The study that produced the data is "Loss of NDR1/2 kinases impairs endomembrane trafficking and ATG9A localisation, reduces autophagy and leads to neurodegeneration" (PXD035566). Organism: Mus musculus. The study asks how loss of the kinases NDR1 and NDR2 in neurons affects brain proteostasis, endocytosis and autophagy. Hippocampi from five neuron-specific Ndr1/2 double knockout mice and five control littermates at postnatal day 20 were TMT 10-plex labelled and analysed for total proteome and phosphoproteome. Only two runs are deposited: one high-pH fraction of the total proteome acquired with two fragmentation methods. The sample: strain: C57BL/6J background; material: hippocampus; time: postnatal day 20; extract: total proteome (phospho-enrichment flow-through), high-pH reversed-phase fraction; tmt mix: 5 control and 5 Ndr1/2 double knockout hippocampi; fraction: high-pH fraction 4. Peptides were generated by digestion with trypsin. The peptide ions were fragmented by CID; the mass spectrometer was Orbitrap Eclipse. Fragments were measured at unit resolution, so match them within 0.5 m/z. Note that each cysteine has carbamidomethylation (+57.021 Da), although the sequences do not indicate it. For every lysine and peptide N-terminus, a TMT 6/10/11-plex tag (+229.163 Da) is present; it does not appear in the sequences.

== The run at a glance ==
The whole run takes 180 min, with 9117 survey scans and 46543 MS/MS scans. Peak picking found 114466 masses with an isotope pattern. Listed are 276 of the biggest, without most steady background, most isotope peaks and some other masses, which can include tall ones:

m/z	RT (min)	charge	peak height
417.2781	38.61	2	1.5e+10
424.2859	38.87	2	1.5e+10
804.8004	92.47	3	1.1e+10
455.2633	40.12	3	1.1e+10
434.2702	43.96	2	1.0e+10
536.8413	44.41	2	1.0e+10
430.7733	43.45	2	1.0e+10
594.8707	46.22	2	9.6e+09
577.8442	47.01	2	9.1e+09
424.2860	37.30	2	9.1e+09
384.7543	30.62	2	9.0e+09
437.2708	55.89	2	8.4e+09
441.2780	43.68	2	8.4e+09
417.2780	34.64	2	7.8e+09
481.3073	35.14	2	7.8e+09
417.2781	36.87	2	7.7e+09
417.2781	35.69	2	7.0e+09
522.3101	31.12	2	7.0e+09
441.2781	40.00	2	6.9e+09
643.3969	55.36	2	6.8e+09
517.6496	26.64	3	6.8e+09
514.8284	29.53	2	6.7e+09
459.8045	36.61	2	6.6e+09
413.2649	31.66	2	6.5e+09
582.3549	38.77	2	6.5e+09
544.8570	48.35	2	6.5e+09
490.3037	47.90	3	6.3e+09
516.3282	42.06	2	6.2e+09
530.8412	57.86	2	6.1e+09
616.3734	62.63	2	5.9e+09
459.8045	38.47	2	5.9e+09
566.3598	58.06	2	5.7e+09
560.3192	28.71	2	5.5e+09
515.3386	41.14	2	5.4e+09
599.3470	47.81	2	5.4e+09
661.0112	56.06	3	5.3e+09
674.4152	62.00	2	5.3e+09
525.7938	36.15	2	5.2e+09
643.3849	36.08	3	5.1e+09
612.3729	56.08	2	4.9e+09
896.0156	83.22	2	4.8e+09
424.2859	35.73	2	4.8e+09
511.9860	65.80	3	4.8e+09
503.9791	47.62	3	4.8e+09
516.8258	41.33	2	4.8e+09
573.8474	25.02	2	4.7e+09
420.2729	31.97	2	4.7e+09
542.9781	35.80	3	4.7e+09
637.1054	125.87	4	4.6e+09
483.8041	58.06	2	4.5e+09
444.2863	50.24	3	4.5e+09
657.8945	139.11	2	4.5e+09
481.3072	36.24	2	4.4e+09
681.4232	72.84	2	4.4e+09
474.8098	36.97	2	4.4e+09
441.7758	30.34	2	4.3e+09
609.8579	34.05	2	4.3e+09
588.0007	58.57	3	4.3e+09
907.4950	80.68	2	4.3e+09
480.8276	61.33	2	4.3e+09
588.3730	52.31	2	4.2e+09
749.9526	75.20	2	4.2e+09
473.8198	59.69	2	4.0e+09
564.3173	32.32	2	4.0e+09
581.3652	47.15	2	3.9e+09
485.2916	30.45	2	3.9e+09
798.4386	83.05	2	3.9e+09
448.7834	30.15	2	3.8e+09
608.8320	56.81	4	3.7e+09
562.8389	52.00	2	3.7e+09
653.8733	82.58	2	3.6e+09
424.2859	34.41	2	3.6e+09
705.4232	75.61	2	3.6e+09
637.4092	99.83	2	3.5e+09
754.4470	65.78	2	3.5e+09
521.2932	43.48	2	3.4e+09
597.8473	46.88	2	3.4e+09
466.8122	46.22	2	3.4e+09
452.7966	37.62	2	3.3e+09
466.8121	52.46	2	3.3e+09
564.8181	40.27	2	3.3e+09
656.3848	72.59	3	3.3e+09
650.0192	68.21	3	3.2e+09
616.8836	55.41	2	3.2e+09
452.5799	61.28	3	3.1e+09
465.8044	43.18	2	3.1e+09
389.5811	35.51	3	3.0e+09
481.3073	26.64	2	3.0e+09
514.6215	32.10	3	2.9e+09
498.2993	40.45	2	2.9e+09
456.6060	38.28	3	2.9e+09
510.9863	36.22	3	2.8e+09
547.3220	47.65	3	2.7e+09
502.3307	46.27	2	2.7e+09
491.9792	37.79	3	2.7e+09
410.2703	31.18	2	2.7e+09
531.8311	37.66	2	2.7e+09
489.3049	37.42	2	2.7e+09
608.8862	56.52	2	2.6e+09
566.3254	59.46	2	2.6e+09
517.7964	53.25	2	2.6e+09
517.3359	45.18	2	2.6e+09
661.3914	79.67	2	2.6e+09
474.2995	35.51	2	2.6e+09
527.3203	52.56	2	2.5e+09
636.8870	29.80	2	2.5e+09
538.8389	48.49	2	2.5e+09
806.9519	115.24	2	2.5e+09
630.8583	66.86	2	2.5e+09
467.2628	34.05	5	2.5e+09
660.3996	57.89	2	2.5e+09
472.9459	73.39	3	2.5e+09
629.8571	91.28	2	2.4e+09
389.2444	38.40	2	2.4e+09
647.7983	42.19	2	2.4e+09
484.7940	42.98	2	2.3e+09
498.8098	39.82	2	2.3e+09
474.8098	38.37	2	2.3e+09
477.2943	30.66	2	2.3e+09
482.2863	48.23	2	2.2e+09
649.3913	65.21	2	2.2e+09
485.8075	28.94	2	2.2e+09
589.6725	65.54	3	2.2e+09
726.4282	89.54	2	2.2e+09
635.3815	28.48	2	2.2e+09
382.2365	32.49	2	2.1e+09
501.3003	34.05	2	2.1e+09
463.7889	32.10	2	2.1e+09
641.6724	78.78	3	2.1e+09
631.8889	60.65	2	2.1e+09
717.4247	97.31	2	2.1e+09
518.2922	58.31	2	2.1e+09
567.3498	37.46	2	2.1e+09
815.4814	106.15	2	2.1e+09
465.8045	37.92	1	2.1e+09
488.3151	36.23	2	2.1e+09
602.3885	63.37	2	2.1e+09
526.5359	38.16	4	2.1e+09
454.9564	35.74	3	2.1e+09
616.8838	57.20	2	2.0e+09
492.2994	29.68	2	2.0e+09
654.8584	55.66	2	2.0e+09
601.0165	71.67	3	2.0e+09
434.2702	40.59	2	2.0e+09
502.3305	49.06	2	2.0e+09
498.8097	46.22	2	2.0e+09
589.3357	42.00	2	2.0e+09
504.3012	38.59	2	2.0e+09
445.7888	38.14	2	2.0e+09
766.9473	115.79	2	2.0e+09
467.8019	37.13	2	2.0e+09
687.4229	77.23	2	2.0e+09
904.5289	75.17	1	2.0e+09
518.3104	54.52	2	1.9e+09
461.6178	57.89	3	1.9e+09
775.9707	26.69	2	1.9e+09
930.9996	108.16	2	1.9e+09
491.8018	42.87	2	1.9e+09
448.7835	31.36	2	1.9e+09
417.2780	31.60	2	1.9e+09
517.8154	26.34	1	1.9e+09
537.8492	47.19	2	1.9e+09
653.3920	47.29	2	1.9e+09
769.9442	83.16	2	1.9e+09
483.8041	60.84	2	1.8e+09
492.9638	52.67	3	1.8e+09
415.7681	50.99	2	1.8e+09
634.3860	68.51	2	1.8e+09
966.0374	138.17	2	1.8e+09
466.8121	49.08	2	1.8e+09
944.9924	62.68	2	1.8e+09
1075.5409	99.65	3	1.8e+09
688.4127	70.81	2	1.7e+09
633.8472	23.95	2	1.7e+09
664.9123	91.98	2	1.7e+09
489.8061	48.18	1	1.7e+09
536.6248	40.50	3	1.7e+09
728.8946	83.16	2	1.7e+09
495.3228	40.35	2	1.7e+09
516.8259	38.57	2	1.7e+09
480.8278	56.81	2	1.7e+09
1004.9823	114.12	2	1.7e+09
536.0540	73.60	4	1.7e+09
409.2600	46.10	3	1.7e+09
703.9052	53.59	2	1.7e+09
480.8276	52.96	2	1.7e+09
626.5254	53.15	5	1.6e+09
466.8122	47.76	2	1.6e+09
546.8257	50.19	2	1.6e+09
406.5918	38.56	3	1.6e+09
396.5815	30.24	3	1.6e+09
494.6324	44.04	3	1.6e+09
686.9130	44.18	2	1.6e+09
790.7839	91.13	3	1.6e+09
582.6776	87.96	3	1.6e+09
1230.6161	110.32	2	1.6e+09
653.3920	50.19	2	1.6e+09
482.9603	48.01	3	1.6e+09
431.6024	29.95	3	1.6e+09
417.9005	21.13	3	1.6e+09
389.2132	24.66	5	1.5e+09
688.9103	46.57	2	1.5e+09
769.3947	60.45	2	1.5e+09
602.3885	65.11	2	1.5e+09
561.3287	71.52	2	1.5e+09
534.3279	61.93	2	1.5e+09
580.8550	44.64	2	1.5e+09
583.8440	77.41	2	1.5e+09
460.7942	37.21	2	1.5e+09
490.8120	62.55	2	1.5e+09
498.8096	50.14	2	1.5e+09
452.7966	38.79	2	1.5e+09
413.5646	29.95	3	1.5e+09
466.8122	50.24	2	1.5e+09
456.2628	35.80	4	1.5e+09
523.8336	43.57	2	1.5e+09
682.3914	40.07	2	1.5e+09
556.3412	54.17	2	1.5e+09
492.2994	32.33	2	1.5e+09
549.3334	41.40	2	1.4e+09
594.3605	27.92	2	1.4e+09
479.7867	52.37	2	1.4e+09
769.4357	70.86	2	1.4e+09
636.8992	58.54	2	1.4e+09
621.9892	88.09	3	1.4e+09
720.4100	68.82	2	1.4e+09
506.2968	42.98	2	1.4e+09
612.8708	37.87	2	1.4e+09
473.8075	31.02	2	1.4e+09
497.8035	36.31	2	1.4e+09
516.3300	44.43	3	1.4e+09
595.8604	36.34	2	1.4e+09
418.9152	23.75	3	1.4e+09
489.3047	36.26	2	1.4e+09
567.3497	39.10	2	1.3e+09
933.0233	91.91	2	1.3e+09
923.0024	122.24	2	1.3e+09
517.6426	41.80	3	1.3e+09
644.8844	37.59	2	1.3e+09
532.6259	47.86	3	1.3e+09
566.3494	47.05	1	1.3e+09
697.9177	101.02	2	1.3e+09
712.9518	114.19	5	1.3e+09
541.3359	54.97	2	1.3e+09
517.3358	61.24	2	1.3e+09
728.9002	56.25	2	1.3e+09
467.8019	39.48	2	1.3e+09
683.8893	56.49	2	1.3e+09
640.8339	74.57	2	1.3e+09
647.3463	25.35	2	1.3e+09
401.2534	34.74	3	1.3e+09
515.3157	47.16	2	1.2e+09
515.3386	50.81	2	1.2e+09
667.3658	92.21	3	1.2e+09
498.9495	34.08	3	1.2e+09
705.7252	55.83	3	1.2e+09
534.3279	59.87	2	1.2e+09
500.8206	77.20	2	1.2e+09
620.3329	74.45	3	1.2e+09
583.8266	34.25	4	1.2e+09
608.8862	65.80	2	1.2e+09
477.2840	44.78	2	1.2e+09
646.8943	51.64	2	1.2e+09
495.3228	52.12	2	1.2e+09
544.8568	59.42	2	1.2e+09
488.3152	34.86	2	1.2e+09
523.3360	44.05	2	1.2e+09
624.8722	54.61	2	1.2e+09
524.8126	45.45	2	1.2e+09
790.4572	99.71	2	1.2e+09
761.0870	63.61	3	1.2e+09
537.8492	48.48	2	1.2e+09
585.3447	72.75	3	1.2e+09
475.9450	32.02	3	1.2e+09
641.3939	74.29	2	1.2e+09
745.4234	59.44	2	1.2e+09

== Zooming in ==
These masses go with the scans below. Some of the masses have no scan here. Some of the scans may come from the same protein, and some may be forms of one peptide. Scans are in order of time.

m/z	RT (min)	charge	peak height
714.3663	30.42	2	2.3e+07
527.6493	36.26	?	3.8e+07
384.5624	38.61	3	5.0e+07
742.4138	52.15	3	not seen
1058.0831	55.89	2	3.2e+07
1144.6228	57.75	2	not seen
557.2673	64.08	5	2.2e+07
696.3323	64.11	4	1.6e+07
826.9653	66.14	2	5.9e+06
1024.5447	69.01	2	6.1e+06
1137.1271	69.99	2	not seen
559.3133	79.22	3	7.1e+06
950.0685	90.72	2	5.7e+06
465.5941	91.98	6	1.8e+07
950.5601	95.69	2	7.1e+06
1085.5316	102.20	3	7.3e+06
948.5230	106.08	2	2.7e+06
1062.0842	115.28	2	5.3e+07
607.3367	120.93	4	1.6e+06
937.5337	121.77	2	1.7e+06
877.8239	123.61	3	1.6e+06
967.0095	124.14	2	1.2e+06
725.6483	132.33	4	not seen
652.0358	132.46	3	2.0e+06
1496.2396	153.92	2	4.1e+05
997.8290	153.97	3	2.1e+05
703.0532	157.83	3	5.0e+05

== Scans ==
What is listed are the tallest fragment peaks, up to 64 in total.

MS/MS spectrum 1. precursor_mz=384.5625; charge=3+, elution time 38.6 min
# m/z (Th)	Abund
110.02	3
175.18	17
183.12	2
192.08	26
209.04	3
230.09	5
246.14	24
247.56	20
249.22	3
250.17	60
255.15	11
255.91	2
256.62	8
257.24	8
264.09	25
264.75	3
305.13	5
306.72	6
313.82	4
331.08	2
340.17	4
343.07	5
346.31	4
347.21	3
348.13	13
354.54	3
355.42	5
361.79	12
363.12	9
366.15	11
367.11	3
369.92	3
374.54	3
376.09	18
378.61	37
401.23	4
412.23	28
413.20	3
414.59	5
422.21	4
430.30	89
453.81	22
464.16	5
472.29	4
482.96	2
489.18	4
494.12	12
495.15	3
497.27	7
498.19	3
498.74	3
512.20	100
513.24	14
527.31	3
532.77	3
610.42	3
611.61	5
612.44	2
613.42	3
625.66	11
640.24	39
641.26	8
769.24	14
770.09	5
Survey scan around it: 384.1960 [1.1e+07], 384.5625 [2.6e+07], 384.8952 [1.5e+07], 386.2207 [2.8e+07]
Best hit: LSPLEHAR
Reliability: 0.99
Protein: Rho GTPase-activating protein 44 (Arhgap44, Q5SSM3)
Assigned peaks:
512.20: y4
430.30: b2
640.24: b4
378.61: p-H2O³⁺
412.23: b2-H2O
192.08: y3²⁺
246.14: y2
453.81: b6²⁺
175.18: y1
513.24: y4 isotope
361.79: y6²⁺
366.15: y3-NH3
256.62: y4²⁺
641.26: b4 isotope
367.11: y3-NH3 isotope
527.31: b3
413.20: b2-H2O isotope
110.02: imm. H

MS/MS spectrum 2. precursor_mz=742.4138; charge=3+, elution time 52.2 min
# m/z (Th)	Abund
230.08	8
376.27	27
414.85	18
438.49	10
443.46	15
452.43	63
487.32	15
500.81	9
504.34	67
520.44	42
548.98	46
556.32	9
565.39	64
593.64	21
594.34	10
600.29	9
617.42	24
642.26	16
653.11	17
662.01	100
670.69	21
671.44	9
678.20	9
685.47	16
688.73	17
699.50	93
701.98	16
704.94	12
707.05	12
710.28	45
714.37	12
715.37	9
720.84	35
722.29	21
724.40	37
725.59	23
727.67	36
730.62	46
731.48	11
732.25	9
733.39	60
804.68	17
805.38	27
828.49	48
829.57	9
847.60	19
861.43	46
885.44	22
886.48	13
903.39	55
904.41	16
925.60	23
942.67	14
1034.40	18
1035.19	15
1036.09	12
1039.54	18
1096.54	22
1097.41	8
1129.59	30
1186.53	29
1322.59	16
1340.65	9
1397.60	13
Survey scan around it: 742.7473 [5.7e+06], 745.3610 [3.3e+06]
Best hit: RSSITEPEGPGGPNIQK
Reliability: 0.99
Protein: Apoptosis-stimulating of p53 protein 1 (Ppp1r13b, Q62415)
Assigned peaks:
662.01: y11²⁺
699.50: b12²⁺
504.34: y2
565.39: b8²⁺
452.43: b6²⁺
903.39: b6
828.49: y5
548.98: y9²⁺
861.43: b15²⁺
520.44: y8²⁺
1129.59: b8
1186.53: b9
805.38: b14²⁺
376.27: y1
617.42: y3
925.60: b16²⁺
1096.54: y9
885.44: y6 or b6-H2O
593.64: b9²⁺
670.69: b11²⁺
1039.54: y8
414.85: y5²⁺
642.26: b10²⁺
904.41: b6 isotope
1322.59: y11 or b11-H2O
443.46: y6²⁺ or b6-H2O²⁺
487.32: y2-NH3
942.67: y7
1397.60: b12
714.37: y4-NH3
731.48: y4
1340.65: b11
556.32: b8-H2O²⁺
500.81: b7²⁺
829.57: y5 isotope
1097.41: y9 isotope

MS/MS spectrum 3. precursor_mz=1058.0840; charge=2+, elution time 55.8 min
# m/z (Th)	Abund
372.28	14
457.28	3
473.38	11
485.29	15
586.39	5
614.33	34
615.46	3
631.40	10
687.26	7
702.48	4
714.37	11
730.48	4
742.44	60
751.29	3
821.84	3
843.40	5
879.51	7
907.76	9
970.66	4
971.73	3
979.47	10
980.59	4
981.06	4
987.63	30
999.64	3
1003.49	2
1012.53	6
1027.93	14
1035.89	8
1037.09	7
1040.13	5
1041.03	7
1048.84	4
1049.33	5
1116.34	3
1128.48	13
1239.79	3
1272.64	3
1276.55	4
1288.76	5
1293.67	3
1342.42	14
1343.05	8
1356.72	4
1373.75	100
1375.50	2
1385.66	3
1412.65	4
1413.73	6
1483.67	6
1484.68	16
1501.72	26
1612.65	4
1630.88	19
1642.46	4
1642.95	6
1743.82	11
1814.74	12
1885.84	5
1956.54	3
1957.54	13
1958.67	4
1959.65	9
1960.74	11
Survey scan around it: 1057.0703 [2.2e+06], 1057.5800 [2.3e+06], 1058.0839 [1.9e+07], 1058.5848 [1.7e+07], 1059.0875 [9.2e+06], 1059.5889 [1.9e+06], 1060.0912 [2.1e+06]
Best hit: AALEQPCEGSLTRPK
Reliability: 0.99
Protein: Complexin-2 (Cplx2, P84086)
Assigned peaks:
1373.75: y10
742.44: b5
614.33: b4
987.63: y7
1501.72: y11
1630.88: y12
1484.68: y11-NH3
485.29: b3
372.28: b2
1128.48: b8
1814.74: y14
714.37: a5
1743.82: y13
473.38: y2
1483.67: y11-H2O
1642.95: b13
586.39: a4
843.40: y5
1356.72: y10-NH3
970.66: y7-NH3
730.48: y4
1276.55: y9
615.46: b4 isotope
751.29: y11²⁺
1272.64: b10
457.28: a3
1385.66: b11
999.64: b7
971.73: y7-NH3 isotope

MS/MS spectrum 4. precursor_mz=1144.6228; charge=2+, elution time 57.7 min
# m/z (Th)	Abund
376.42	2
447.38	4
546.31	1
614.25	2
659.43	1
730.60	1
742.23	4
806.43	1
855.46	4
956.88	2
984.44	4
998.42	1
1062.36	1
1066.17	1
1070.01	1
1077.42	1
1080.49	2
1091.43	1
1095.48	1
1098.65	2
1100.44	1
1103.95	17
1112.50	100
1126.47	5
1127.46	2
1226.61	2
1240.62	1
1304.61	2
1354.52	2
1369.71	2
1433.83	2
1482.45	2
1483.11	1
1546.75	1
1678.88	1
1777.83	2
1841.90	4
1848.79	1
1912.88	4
Best hit: QQQQIENQQQM(ox)LVAK
Reliability: 0.99
Protein: Apoptosis-stimulating of p53 protein 1 (Ppp1r13b, Q62415)
Assigned peaks:
742.23: b4
447.38: y2
1841.90: b13
984.44: b6
855.46: b5
376.42: y1
1433.83: y10
1080.49: b7-H2O
1098.65: b7
1226.61: b8
1304.61: y9
614.25: b3
546.31: y3
659.43: y4
806.43: y5

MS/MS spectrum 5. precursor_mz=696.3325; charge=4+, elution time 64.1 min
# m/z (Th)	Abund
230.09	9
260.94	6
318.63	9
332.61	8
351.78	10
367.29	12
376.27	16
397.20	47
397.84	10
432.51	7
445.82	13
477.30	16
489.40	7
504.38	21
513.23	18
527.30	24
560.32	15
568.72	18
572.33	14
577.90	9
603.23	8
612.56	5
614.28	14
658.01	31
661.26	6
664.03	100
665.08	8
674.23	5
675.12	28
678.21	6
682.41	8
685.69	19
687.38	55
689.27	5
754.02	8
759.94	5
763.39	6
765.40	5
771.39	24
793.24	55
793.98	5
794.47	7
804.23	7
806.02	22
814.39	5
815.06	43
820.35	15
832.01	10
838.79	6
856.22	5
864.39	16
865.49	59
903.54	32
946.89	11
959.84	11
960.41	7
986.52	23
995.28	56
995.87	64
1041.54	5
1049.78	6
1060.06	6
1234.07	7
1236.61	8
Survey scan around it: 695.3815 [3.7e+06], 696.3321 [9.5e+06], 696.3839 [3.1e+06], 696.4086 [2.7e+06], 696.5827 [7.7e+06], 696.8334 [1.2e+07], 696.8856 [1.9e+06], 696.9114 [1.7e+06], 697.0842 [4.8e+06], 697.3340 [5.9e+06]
Best hit: HHCEPYTSFCQEIYSHTK
Reliability: 0.99
Protein: MICOS complex subunit Mic26 (Apoo, Q9DCZ4)
Assigned peaks:
664.03: y14³⁺ or b3
995.87: y14²⁺
865.49: y12²⁺
793.24: b4
397.20: b4²⁺
815.06: y11²⁺
903.54: b12²⁺
527.30: b6²⁺
771.39: y10²⁺
986.52: y14-H2O²⁺
806.02: y11-H2O²⁺ or y17³⁺
504.38: b2
685.69: b9-H2O²⁺
864.39: y5
376.27: y1
477.30: y2
614.28: y3
445.82: b5²⁺
367.29: b1
946.89: y13²⁺
959.84: b13²⁺
577.90: b7²⁺
332.61: b3²⁺
489.40: y6²⁺
1060.06: y15²⁺
838.79: b11²⁺
1041.54: b14²⁺

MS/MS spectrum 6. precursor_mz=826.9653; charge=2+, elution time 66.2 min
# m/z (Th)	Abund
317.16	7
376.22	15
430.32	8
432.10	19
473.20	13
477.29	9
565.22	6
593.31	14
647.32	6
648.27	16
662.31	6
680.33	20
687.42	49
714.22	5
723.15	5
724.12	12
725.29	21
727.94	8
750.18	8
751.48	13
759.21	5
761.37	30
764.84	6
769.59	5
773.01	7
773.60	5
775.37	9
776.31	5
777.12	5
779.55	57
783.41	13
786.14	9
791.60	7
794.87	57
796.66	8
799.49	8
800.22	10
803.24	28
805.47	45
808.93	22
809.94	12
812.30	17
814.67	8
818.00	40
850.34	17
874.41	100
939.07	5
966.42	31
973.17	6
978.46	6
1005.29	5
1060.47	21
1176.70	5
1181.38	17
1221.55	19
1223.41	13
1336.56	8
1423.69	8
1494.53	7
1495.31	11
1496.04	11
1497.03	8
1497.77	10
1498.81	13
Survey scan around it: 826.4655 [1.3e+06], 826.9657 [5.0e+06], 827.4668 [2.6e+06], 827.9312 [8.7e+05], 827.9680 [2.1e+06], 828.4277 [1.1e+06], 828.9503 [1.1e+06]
Best hit: SLYSVPEGQSK
Reliability: 0.99
Protein: MICOS complex subunit Mic26 (Apoo, Q9DCZ4)
Assigned peaks:
874.41: y6
779.55: b5
818.00: p-H2O²⁺
761.37: b5-H2O
1060.47: y8
680.33: b4
648.27: y4
376.22: y1
593.31: b3
1336.56: y10
430.32: b2
317.16: b1
662.31: b4-H2O
565.22: a3

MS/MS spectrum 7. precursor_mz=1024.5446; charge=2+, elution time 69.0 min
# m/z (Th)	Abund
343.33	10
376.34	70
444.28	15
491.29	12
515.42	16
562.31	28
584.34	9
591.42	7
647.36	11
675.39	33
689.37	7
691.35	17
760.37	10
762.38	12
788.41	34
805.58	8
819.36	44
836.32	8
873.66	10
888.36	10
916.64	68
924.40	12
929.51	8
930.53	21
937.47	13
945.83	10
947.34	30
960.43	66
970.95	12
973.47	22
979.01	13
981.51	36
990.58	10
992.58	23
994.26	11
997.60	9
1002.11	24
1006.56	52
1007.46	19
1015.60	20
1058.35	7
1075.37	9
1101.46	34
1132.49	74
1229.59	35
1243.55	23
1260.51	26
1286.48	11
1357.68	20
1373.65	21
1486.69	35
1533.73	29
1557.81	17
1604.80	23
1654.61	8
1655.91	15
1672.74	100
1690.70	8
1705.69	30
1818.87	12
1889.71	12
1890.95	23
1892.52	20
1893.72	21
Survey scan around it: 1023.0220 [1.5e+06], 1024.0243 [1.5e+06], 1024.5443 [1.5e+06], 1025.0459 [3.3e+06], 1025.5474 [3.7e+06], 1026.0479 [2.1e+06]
Best hit: LTACLQGQQGAEADK
Reliability: 0.99
Protein: Rho GTPase-activating protein 44 (Arhgap44, Q5SSM3)
Assigned peaks:
1672.74: b14
1132.49: y9
376.34: y1
916.64: b6
819.36: y6
1229.59: b9
1486.69: b12
1101.46: b8
788.41: b5
675.39: b4
947.34: y7
1705.69: y14
1533.73: y12
562.31: y3
1260.51: y10
1243.55: y10-NH3
1604.80: y13
973.47: b7
1373.65: y11
1357.68: b11
1015.60: p-H2O²⁺
691.35: y4
1557.81: b13
515.42: b3
444.28: b2
491.29: y2
762.38: y5
647.36: a4
1286.48: b10
760.37: a5
343.33: b1
888.36: a6
1075.37: y8
929.51: y7-H2O
1058.35: y8-NH3

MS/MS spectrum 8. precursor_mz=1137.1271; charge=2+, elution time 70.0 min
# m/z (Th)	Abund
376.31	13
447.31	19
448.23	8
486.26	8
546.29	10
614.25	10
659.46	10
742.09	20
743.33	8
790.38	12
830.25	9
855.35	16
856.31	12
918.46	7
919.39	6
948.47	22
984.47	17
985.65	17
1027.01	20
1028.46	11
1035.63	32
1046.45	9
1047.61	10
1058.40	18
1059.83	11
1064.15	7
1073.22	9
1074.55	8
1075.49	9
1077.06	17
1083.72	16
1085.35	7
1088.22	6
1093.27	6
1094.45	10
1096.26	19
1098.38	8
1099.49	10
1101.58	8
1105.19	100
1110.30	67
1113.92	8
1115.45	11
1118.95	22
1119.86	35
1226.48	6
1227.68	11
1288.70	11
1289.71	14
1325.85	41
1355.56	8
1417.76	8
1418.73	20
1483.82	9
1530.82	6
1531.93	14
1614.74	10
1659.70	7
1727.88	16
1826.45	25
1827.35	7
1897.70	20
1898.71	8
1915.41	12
Best hit: QQQQIEN(deam)QQQMLVAK
Reliability: 0.40
Next best: QQQQ(deam)IENQQQMLVAK (0.25); QQQQIENQ(deam)QQMLVAK (0.10); QQQ(deam)QIENQQQMLVAK (0.05)
Protein: Apoptosis-stimulating of p53 protein 1 (Ppp1r13b, Q62415), if the peptide is right
Assigned peaks for the first candidate:
1418.73: y10
447.31: y2
984.47: b6
855.35: b5
1727.88: b12
1531.93: y11
1289.71: y9
376.31: y1
790.38: y5
1227.68: b8
659.46: y4
1614.74: b11
614.25: b3
546.29: y3
1099.49: b7
1483.82: b10
1046.45: y7
1355.56: b9
448.23: y2 isotope
486.26: b2
1659.70: y12
918.46: y6

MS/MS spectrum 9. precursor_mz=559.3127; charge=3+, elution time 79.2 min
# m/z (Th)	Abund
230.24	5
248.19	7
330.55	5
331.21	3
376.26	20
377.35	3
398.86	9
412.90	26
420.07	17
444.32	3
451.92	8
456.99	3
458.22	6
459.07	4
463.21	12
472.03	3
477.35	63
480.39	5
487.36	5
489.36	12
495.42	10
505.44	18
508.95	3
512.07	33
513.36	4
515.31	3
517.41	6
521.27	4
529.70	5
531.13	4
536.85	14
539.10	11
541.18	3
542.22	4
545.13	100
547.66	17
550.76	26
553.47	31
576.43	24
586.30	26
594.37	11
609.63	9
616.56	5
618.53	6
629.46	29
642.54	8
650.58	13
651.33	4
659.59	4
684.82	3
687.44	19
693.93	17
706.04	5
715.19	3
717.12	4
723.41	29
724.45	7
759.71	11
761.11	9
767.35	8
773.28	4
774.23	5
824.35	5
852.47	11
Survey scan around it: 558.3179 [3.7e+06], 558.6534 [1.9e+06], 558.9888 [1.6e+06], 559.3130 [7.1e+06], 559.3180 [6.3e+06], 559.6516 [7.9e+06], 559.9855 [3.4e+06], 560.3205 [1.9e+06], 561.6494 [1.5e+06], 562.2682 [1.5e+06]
Best hit: ICLAHEFAEK
Reliability: 0.99
Protein: Non-lysosomal glucosylceramidase (Gba2, Q69ZF3)
Assigned peaks:
477.35: b6²⁺
553.47: p-H2O³⁺
723.41: y4
586.30: b8²⁺
412.90: b5²⁺
550.76: b7²⁺
576.43: y3
376.26: y1
687.44: b4
505.44: y2
852.47: y5
495.42: y6²⁺
724.45: y4 isotope
487.36: y2-H2O
377.35: y1 isotope

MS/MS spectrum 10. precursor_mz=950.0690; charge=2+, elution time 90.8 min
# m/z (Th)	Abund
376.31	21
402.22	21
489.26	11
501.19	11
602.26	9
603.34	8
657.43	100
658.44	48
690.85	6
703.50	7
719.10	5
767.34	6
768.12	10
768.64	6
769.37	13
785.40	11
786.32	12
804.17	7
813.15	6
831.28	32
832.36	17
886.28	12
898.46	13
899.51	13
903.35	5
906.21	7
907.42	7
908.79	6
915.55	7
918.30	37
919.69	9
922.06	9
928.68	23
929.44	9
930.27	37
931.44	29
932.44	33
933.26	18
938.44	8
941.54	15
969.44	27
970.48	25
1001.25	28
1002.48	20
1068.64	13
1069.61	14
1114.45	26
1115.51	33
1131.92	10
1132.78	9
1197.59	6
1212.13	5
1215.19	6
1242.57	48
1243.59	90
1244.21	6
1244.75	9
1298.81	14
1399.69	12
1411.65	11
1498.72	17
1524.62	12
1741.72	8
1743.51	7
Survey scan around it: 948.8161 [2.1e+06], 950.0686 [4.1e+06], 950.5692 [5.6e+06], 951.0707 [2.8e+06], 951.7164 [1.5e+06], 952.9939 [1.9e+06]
Best hit: GDVTTQVALQPALK
Reliability: 0.99
Protein: Superoxide dismutase [Mn], mitochondrial (Sod2, P09671)
Assigned peaks:
657.43: y4
658.44: y4 isotope
1242.57: b10
930.27: b7
831.28: b6
1001.25: b8
969.44: y7
1114.45: b9
376.31: y1
402.22: b2
832.36: b6 isotope
898.46: y6
1068.64: y8
489.26: y2
785.40: y5
501.19: b3
602.26: b4
767.34: y5-H2O
813.15: b6-H2O
690.85: y11-H2O²⁺

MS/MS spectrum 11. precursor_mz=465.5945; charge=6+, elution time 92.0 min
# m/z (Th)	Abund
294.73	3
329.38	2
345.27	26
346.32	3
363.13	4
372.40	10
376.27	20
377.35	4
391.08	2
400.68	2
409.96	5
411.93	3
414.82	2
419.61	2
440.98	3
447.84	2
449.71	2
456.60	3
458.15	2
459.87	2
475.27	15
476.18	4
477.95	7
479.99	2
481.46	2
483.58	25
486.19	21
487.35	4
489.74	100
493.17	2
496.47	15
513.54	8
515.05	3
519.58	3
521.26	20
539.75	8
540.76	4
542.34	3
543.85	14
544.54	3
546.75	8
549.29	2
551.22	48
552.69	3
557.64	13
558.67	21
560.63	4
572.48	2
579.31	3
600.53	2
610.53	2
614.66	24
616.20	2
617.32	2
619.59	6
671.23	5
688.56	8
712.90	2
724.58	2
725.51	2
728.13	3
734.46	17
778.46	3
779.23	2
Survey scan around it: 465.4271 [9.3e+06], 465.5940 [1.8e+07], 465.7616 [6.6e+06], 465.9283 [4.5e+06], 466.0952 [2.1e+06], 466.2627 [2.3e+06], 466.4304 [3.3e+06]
Best hit: DFHREAELLTNLQHEHIVK as its M+1 isotope
Reliability: 0.99
Protein: BDNF/NT-3 growth factors receptor (Ntrk2, P15209)
Assigned peaks:
551.22: b12-H2O³⁺
345.27: b1
483.58: y10³⁺
614.66: b8²⁺
558.67: y12³⁺
376.27: y1
521.26: y11³⁺
496.47: y6²⁺
475.27: y2
476.18: y2 isotope
377.35: y1 isotope
778.46: b11²⁺

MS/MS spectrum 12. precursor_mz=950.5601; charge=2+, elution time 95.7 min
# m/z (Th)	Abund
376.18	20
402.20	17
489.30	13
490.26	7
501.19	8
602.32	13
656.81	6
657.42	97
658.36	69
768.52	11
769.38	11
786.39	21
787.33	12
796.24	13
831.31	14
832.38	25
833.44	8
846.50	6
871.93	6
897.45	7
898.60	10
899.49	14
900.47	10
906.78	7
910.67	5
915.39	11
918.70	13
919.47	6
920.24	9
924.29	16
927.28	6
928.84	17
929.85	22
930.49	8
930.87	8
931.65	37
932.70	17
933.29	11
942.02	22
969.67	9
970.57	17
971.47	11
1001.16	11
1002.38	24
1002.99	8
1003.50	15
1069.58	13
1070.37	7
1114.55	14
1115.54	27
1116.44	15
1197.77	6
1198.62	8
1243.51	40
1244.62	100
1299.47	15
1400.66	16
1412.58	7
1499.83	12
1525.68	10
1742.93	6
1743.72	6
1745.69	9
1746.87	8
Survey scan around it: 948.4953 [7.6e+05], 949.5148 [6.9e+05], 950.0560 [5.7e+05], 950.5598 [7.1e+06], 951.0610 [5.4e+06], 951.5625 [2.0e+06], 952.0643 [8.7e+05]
Against scan 10, the neutral mass is about 0.98 Da heavier. The peaks in common include scan 10's b3, b4, b6, b7, b9, y1, y2 and y4.
Best hit: GDVTTQVALQ(deam)PALK
Reliability: 0.99
Protein: Superoxide dismutase [Mn], mitochondrial (Sod2, P09671)
Assigned peaks:
657.42: y4
1243.51: b10
786.39: y5
376.18: y1
402.20: b2
970.57: y7
899.49: y6
831.31: b6
1114.55: b9
1069.58: y8
602.32: b4
489.30: y2
787.33: y5 isotope
971.47: y7 isotope
900.47: y6 isotope
501.19: b3
930.49: b7
1197.77: y9

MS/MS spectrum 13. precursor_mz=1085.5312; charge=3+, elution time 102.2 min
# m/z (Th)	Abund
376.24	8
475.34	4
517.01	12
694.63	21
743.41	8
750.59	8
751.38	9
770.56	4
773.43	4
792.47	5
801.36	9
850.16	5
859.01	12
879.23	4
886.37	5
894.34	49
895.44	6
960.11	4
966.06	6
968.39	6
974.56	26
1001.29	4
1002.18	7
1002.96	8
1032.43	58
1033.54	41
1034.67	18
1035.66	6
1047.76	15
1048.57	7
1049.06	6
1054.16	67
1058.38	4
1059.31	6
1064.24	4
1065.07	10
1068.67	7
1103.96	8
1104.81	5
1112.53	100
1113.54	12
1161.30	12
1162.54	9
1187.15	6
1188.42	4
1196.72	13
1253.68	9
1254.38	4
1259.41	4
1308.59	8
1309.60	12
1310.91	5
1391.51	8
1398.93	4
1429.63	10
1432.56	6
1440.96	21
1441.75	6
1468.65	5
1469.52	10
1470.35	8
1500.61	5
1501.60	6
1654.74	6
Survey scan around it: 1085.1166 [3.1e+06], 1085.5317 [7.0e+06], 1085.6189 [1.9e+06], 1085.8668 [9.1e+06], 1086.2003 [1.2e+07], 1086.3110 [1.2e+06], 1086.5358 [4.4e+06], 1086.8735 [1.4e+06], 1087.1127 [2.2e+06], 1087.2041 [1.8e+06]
Best hit: no confident match

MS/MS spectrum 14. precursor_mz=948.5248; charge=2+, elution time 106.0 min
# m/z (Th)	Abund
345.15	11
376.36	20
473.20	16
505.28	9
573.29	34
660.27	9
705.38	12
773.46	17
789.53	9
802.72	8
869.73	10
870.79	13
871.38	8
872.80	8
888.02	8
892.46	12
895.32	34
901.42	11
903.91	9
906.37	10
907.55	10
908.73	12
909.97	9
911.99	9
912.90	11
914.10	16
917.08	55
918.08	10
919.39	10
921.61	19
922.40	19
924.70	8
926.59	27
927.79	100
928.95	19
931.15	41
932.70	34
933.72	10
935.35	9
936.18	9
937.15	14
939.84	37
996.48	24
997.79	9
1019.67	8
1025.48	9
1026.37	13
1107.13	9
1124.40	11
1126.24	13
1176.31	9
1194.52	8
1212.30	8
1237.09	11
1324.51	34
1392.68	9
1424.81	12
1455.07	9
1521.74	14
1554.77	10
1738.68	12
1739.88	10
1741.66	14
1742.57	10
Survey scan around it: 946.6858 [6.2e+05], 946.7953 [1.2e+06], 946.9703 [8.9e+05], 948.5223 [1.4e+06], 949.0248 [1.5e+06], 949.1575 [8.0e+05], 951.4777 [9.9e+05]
Best hit: AGDVISVYSDINGK
Reliability: 0.90
Protein: tRNA (cytosine(72)-C(5))-methyltransferase NSUN6 (Nsun6, Q7TS68)
Assigned peaks:
939.84: p-H2O²⁺
1324.51: y10
376.36: y1
473.20: b3
1521.74: y12-NH3
1124.40: y8
1025.48: y7
660.27: y4
871.38: b7
1194.52: y9-NH3

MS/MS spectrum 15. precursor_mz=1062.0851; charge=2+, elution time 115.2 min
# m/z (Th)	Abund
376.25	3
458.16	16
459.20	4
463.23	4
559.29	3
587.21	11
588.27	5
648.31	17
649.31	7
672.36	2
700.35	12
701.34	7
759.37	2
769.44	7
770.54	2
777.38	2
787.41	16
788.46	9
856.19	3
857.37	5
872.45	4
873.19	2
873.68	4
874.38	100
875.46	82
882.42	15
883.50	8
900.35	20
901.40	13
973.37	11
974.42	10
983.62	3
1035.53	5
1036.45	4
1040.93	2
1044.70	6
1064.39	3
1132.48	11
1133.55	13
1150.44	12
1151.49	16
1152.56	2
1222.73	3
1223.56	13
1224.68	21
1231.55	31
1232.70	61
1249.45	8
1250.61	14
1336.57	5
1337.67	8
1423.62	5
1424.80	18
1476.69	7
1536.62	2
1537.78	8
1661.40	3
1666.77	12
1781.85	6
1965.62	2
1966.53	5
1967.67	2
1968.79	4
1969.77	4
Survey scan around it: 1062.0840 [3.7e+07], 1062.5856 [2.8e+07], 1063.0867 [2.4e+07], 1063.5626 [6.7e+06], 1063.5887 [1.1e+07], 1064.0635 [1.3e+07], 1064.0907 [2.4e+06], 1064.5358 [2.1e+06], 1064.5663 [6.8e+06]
Compared with scan 6, the neutral mass is about 470.24 Da heavier. Recurring here: scan 6's y1, y4, y6 and y10. Moved by the same mass: that scan's b1 to 787.41 (b5 here), b2 to 900.35 (b6 here), b4 to 1150.44 (b8 here), b5 to 1249.45 (b9 here).
Best hit: IDELSLYSVPEGQSK
Reliability: 0.99
Protein: MICOS complex subunit Mic26 (Apoo, Q9DCZ4)
Assigned peaks:
874.38: y6
1231.55: b9-H2O
900.35: b6
648.31: y4
787.41: b5
458.16: b2
882.42: b6-H2O
901.40: b6 isotope
1223.56: y9
700.35: b4
1150.44: b8
1132.48: b8-H2O
973.37: y7
587.21: b3
788.46: b5 isotope
1249.45: b9
883.50: b6-H2O isotope
649.31: y4 isotope
701.34: b4 isotope
1423.62: y11
588.27: b3 isotope
857.37: y6-NH3
1336.57: y10
1035.53: a7
459.20: b2 isotope
463.23: y2
872.45: a6
376.25: y1
559.29: a3
1536.62: y12
777.38: y5
672.36: a4

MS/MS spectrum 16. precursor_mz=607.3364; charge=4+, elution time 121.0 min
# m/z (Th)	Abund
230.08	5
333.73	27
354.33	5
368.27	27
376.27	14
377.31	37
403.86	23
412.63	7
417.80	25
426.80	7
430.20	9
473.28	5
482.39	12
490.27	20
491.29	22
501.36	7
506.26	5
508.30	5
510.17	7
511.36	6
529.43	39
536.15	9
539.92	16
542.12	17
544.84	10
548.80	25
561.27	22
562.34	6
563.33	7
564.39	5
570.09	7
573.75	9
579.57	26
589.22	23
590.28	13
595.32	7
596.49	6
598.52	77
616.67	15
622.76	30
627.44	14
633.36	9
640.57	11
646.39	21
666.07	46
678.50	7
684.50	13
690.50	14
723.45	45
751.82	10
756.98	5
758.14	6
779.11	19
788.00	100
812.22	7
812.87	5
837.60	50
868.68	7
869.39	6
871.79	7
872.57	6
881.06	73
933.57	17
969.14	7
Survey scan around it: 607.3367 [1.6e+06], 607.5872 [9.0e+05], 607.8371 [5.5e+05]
Best hit: LSVHSVEDLERELEANK
Reliability: 0.99
Protein: Golgi-associated PDZ and coiled-coil motif-containing protein (Gopc, Q8BH60)
Assigned peaks:
788.00: y11²⁺
881.06: y13²⁺
837.60: y12²⁺
666.07: y9²⁺
723.45: y10²⁺
529.43: b3
377.31: b5²⁺
622.76: b14³⁺
333.73: b4²⁺
548.80: b8²⁺
491.29: b7²⁺
561.27: y3
490.27: y2
542.12: b12³⁺
933.57: b14²⁺
539.92: b8-H2O²⁺
690.50: y4
376.27: y1
684.50: b16³⁺
544.84: y7²⁺
430.20: b2
633.36: y14³⁺
501.36: a3
426.80: b6²⁺
969.14: b15²⁺
562.34: y3 isotope
473.28: y2-NH3

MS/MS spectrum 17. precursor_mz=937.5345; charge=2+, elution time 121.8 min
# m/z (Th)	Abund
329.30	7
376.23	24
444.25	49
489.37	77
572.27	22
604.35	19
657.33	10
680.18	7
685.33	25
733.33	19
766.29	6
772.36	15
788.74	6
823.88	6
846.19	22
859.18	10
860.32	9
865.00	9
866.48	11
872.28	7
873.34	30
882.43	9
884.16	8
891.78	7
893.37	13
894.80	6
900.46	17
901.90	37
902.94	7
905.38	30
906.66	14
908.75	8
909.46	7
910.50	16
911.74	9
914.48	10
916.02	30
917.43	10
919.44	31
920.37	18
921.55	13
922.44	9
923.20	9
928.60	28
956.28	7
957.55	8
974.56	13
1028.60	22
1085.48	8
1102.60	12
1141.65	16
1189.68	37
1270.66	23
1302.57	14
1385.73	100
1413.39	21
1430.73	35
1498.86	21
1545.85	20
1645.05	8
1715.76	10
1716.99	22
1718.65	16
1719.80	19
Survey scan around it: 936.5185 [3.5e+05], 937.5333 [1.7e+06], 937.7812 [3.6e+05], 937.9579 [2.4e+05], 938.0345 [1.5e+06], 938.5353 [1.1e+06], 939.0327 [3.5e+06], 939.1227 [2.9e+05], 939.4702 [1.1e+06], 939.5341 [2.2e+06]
Best hit: VDQLSQQLEDLK
Reliability: 0.99
Protein: Apoptosis-stimulating of p53 protein 1 (Ppp1r13b, Q62415)
Assigned peaks:
1385.73: b10
489.37: y2
444.25: b2
1189.68: y8
1430.73: y10
928.60: p-H2O²⁺
685.33: b4
376.23: y1
1270.66: b9
1028.60: b7
572.27: b3
1498.86: b11
1545.85: y11
604.35: y3
733.33: y4
900.46: b6
1141.65: b8
772.36: b5
974.56: y6
1102.60: y7
657.33: a4
882.43: b6-H2O
957.55: y6-NH3
329.30: b1

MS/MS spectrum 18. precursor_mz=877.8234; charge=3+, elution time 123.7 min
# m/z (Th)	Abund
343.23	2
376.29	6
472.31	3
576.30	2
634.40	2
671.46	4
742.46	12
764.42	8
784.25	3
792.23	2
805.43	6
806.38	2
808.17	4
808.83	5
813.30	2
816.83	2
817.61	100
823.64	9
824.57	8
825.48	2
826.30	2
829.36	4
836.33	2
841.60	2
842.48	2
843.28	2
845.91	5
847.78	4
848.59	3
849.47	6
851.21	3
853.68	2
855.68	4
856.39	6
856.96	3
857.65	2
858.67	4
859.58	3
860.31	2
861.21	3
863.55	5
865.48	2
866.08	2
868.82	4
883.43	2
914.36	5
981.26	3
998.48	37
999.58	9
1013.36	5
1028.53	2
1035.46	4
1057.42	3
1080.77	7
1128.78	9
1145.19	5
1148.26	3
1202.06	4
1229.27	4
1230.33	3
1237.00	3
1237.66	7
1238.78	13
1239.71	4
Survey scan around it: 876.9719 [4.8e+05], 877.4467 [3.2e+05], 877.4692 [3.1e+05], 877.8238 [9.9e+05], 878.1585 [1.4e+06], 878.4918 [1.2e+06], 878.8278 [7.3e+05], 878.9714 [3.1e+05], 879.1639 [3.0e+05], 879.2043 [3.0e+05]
Best hit: LEAQLVDLRSELTETQAEK
Reliability: 0.99
Protein: Golgi-associated PDZ and coiled-coil motif-containing protein (Gopc, Q8BH60)
Assigned peaks:
817.61: y12²⁺
998.48: b7
742.46: b11²⁺
999.58: b7 isotope
1128.78: b18²⁺
1080.77: y17²⁺
805.43: y5
849.47: b13²⁺
376.29: y1
1145.19: y18²⁺
1035.46: y7
671.46: b4
472.31: b2
806.38: y5 isotope
1028.53: b16²⁺
634.40: b9²⁺
576.30: y3
865.48: b6-H2O
883.43: b6
343.23: b1

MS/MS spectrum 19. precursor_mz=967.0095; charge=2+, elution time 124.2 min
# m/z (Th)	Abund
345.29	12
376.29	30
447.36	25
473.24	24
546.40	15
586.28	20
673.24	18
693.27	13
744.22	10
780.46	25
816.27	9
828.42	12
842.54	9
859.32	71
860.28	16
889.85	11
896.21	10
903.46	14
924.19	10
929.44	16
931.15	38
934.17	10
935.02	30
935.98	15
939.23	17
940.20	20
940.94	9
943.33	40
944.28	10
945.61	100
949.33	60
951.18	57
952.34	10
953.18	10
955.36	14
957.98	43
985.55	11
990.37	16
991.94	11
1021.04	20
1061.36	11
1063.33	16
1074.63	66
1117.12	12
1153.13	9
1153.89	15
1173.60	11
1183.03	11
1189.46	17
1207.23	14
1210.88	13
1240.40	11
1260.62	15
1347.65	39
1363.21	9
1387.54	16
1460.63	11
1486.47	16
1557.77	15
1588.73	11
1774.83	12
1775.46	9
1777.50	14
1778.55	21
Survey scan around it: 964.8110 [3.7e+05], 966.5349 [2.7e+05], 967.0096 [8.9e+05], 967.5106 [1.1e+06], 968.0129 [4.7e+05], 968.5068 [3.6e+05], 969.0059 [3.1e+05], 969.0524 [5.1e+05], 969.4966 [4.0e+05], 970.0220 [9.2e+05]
Best hit: DQLSADMYSFVAK
Reliability: 0.99
Protein: Rho GTPase-activating protein 44 (Arhgap44, Q5SSM3)
Assigned peaks:
859.32: b6
1074.63: y7
957.98: p-H2O²⁺
943.33: y6
1347.65: y10
376.29: y1
447.36: y2
780.46: y5
473.24: b2
586.28: b3
673.24: b4
1189.46: y8
860.28: b6 isotope
990.37: b7
1387.54: b10
1486.47: b11
1557.77: b12
546.40: y3
1260.62: y9
693.27: y4
345.29: b1
1240.40: b9
1588.73: y12
1460.63: y11
744.22: b5
944.28: y6 isotope

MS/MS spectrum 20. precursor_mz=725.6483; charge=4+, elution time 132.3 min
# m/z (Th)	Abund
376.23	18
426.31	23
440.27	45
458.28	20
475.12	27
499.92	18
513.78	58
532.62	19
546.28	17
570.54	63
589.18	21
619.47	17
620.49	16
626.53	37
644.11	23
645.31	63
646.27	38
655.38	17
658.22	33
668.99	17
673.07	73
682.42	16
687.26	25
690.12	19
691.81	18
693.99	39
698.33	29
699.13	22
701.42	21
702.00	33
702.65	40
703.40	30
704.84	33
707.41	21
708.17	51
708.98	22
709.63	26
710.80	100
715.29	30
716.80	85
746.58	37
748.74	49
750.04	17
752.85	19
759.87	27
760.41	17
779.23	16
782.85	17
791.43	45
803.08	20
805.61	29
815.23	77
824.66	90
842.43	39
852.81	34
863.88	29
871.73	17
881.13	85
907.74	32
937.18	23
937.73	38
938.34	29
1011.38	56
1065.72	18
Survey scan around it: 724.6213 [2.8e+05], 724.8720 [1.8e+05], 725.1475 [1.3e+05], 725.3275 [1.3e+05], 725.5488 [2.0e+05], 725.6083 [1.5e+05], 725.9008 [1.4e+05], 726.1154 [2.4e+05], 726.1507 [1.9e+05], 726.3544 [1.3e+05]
Best hit: STQVPHFLLEDLLLDECGARK
Reliability: 0.99
Protein: ATP-dependent RNA helicase DHX29 (Dhx29, Q6PGC1)
Assigned peaks:
824.66: y12²⁺
881.13: y13²⁺
645.31: b4
570.54: b8²⁺
513.78: b7²⁺
1011.38: y15²⁺
748.74: b11²⁺
440.27: b6²⁺
702.65: y10²⁺
842.43: b20³⁺
937.73: y14²⁺
805.61: b12²⁺
759.87: y11²⁺
376.23: y1
691.81: b10²⁺
546.28: b3
682.42: b10-H2O²⁺

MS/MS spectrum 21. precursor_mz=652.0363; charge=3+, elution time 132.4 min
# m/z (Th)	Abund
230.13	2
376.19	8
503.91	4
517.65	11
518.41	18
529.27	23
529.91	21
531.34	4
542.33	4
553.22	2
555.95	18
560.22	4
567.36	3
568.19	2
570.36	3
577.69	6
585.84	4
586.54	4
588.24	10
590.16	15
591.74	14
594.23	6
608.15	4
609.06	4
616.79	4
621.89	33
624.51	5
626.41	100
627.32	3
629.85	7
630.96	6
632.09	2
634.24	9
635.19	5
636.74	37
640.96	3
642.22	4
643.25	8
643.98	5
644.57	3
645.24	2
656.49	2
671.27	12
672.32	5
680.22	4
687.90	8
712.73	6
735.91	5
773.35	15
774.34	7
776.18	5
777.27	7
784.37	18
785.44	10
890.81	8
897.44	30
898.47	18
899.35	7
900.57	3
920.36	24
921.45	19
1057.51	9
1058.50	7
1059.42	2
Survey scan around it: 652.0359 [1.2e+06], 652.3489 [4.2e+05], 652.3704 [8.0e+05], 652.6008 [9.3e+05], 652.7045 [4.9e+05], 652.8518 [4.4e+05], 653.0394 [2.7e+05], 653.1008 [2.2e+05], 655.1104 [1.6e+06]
Best hit: LAQELIHFELQVER
Reliability: 0.99
Protein: Rho GTPase-activating protein 44 (Arhgap44, Q5SSM3)
Assigned peaks:
897.44: b6
920.36: y7
529.27: y8²⁺
898.47: b6 isotope
784.37: b5
773.35: y6
591.74: b8²⁺
671.27: b4
517.65: b7²⁺
785.44: b5 isotope
1057.51: y8
643.25: a4
774.34: y6 isotope
1058.50: y8 isotope
672.32: b4 isotope
642.22: y10²⁺
585.84: y9²⁺
542.33: b3

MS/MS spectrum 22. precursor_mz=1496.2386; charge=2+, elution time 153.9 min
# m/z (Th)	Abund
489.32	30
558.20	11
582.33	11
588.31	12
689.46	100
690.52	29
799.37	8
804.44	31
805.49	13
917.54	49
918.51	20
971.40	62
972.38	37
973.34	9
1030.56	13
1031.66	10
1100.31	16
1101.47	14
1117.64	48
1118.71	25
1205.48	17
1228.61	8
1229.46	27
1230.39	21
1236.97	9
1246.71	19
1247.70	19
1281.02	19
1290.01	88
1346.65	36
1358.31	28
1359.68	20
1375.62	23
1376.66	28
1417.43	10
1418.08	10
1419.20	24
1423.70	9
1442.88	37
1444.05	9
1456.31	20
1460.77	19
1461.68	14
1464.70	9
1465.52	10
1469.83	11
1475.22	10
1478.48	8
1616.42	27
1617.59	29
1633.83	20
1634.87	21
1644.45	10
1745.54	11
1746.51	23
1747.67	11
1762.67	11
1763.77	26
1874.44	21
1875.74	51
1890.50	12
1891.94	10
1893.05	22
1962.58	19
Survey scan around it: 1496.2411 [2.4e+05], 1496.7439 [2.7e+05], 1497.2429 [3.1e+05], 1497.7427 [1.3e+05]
Best hit: AIPAGCGDEEEEEEESILDTVLK
Reliability: 0.99
Protein: Complexin-2 (Cplx2, P84086)
Assigned peaks:
689.46: y4
1290.01: y21²⁺
971.40: b8
917.54: y6
1117.64: y8
972.38: b8 isotope
804.44: y5
489.32: y2
690.52: y4 isotope
1229.46: b10
1118.71: y8 isotope
1375.62: y10
1230.39: b10 isotope
1634.87: y12 isotope
1633.83: y12
918.51: y6 isotope
1246.71: y9
1247.70: y9 isotope
1205.48: y19²⁺
1100.31: b9
1101.47: b9 isotope
805.49: y5 isotope
1030.56: y7
588.31: y3
582.33: b4
1745.54: b14
1031.66: y7 isotope
1891.94: y14
1228.61: y9-H2O
799.37: b6

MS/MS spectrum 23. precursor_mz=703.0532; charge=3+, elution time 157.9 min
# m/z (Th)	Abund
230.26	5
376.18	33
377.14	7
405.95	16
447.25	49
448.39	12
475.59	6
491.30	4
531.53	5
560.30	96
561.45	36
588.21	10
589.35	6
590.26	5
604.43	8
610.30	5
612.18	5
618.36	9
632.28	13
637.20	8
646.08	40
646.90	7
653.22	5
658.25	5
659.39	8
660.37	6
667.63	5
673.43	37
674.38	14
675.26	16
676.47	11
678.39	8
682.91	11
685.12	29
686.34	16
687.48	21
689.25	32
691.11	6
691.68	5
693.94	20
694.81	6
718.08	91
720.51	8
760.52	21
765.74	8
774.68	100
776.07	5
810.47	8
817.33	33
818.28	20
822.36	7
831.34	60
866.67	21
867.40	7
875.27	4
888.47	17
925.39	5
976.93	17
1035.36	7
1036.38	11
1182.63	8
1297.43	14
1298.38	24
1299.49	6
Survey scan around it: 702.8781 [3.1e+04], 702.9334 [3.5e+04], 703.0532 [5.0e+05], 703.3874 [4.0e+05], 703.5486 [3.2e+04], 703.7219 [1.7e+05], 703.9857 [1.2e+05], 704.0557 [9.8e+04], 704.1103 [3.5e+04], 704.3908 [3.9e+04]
Best hit: ETELDAFFDHLLAK
Reliability: 0.99
Protein: Secretagogin (Scgn, Q91WD9)
Assigned peaks:
774.68: b11²⁺
560.30: y3
718.08: b10²⁺
831.34: b12²⁺
447.25: y2
646.08: y9²⁺
673.43: y4
561.45: y3 isotope
817.33: b5
376.18: y1
866.67: b13²⁺ or y13-NH3²⁺
818.28: b5 isotope
888.47: b6
405.95: y5²⁺
674.38: y4 isotope
1297.43: b9
448.39: y2 isotope
810.47: y5
1182.63: b8
1035.36: b7
377.14: y1 isotope
610.30: y8²⁺
925.39: y6

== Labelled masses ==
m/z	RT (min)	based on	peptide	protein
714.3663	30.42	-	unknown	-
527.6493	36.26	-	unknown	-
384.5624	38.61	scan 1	LSPLEHAR	Arhgap44
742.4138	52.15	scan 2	RSSITEPEGPGGPNIQK	Ppp1r13b
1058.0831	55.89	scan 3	AALEQPCEGSLTRPK	Cplx2
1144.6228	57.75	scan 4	QQQQIENQQQM(ox)LVAK	Ppp1r13b
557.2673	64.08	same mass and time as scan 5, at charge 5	HHCEPYTSFCQEIYSHTK	Apoo
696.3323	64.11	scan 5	HHCEPYTSFCQEIYSHTK	Apoo
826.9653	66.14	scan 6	SLYSVPEGQSK	Apoo
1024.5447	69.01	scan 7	LTACLQGQQGAEADK	Arhgap44
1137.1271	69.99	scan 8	QQQQIEN(deam)QQQMLVAK (only a guess)	Ppp1r13b, if the peptide is right
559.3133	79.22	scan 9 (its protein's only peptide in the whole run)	ICLAHEFAEK	Gba2 (rests on one peptide)
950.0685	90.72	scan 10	GDVTTQVALQPALK	Sod2
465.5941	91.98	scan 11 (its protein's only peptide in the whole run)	DFHREAELLTNLQHEHIVK as its M+1 isotope	Ntrk2 (rests on one peptide)
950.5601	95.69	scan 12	GDVTTQVALQ(deam)PALK	Sod2
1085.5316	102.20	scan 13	unknown	-
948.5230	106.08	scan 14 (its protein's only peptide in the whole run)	AGDVISVYSDINGK	Nsun6 (rests on one peptide)
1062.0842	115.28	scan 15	IDELSLYSVPEGQSK	Apoo
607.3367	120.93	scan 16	LSVHSVEDLERELEANK	Gopc
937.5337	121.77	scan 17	VDQLSQQLEDLK	Ppp1r13b
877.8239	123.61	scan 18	LEAQLVDLRSELTETQAEK	Gopc
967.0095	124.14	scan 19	DQLSADMYSFVAK	Arhgap44
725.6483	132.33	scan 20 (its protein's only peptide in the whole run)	STQVPHFLLEDLLLDECGARK	Dhx29 (rests on one peptide)
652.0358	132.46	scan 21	LAQELIHFELQVER	Arhgap44
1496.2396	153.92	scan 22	AIPAGCGDEEEEEEESILDTVLK	Cplx2
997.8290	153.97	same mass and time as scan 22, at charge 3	AIPAGCGDEEEEEEESILDTVLK	Cplx2
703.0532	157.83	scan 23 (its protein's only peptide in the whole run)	ETELDAFFDHLLAK	Scgn (rests on one peptide)

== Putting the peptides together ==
- Scans 1, 7, 19 and 21: 4 peptides of Rho GTPase-activating protein 44 (Arhgap44, Q5SSM3). These scans cover residues 50-64, 105-118, 195-207 and 788-795 of its 814 residues.
- Scans 2, 4 and 17: 3 peptides of Apoptosis-stimulating of p53 protein 1 (Ppp1r13b, Q62415). These scans cover residues 138-152, 235-246 and 706-722 of its 1087 residues. Scan 8 may belong here too.
- Scans 3 and 22: 2 peptides of Complexin-2 (Cplx2, P84086). These scans cover residues 84-98 and 100-122 of its 134 residues.
- Scans 5, 6 and 15: 3 peptides of MICOS complex subunit Mic26 (Apoo, Q9DCZ4). These scans cover residues 37-51 and 69-86 of its 198 residues.
- Scans 16 and 18: 2 peptides of Golgi-associated PDZ and coiled-coil motif-containing protein (Gopc, Q8BH60). These scans cover residues 95-113 and 151-167 of its 463 residues.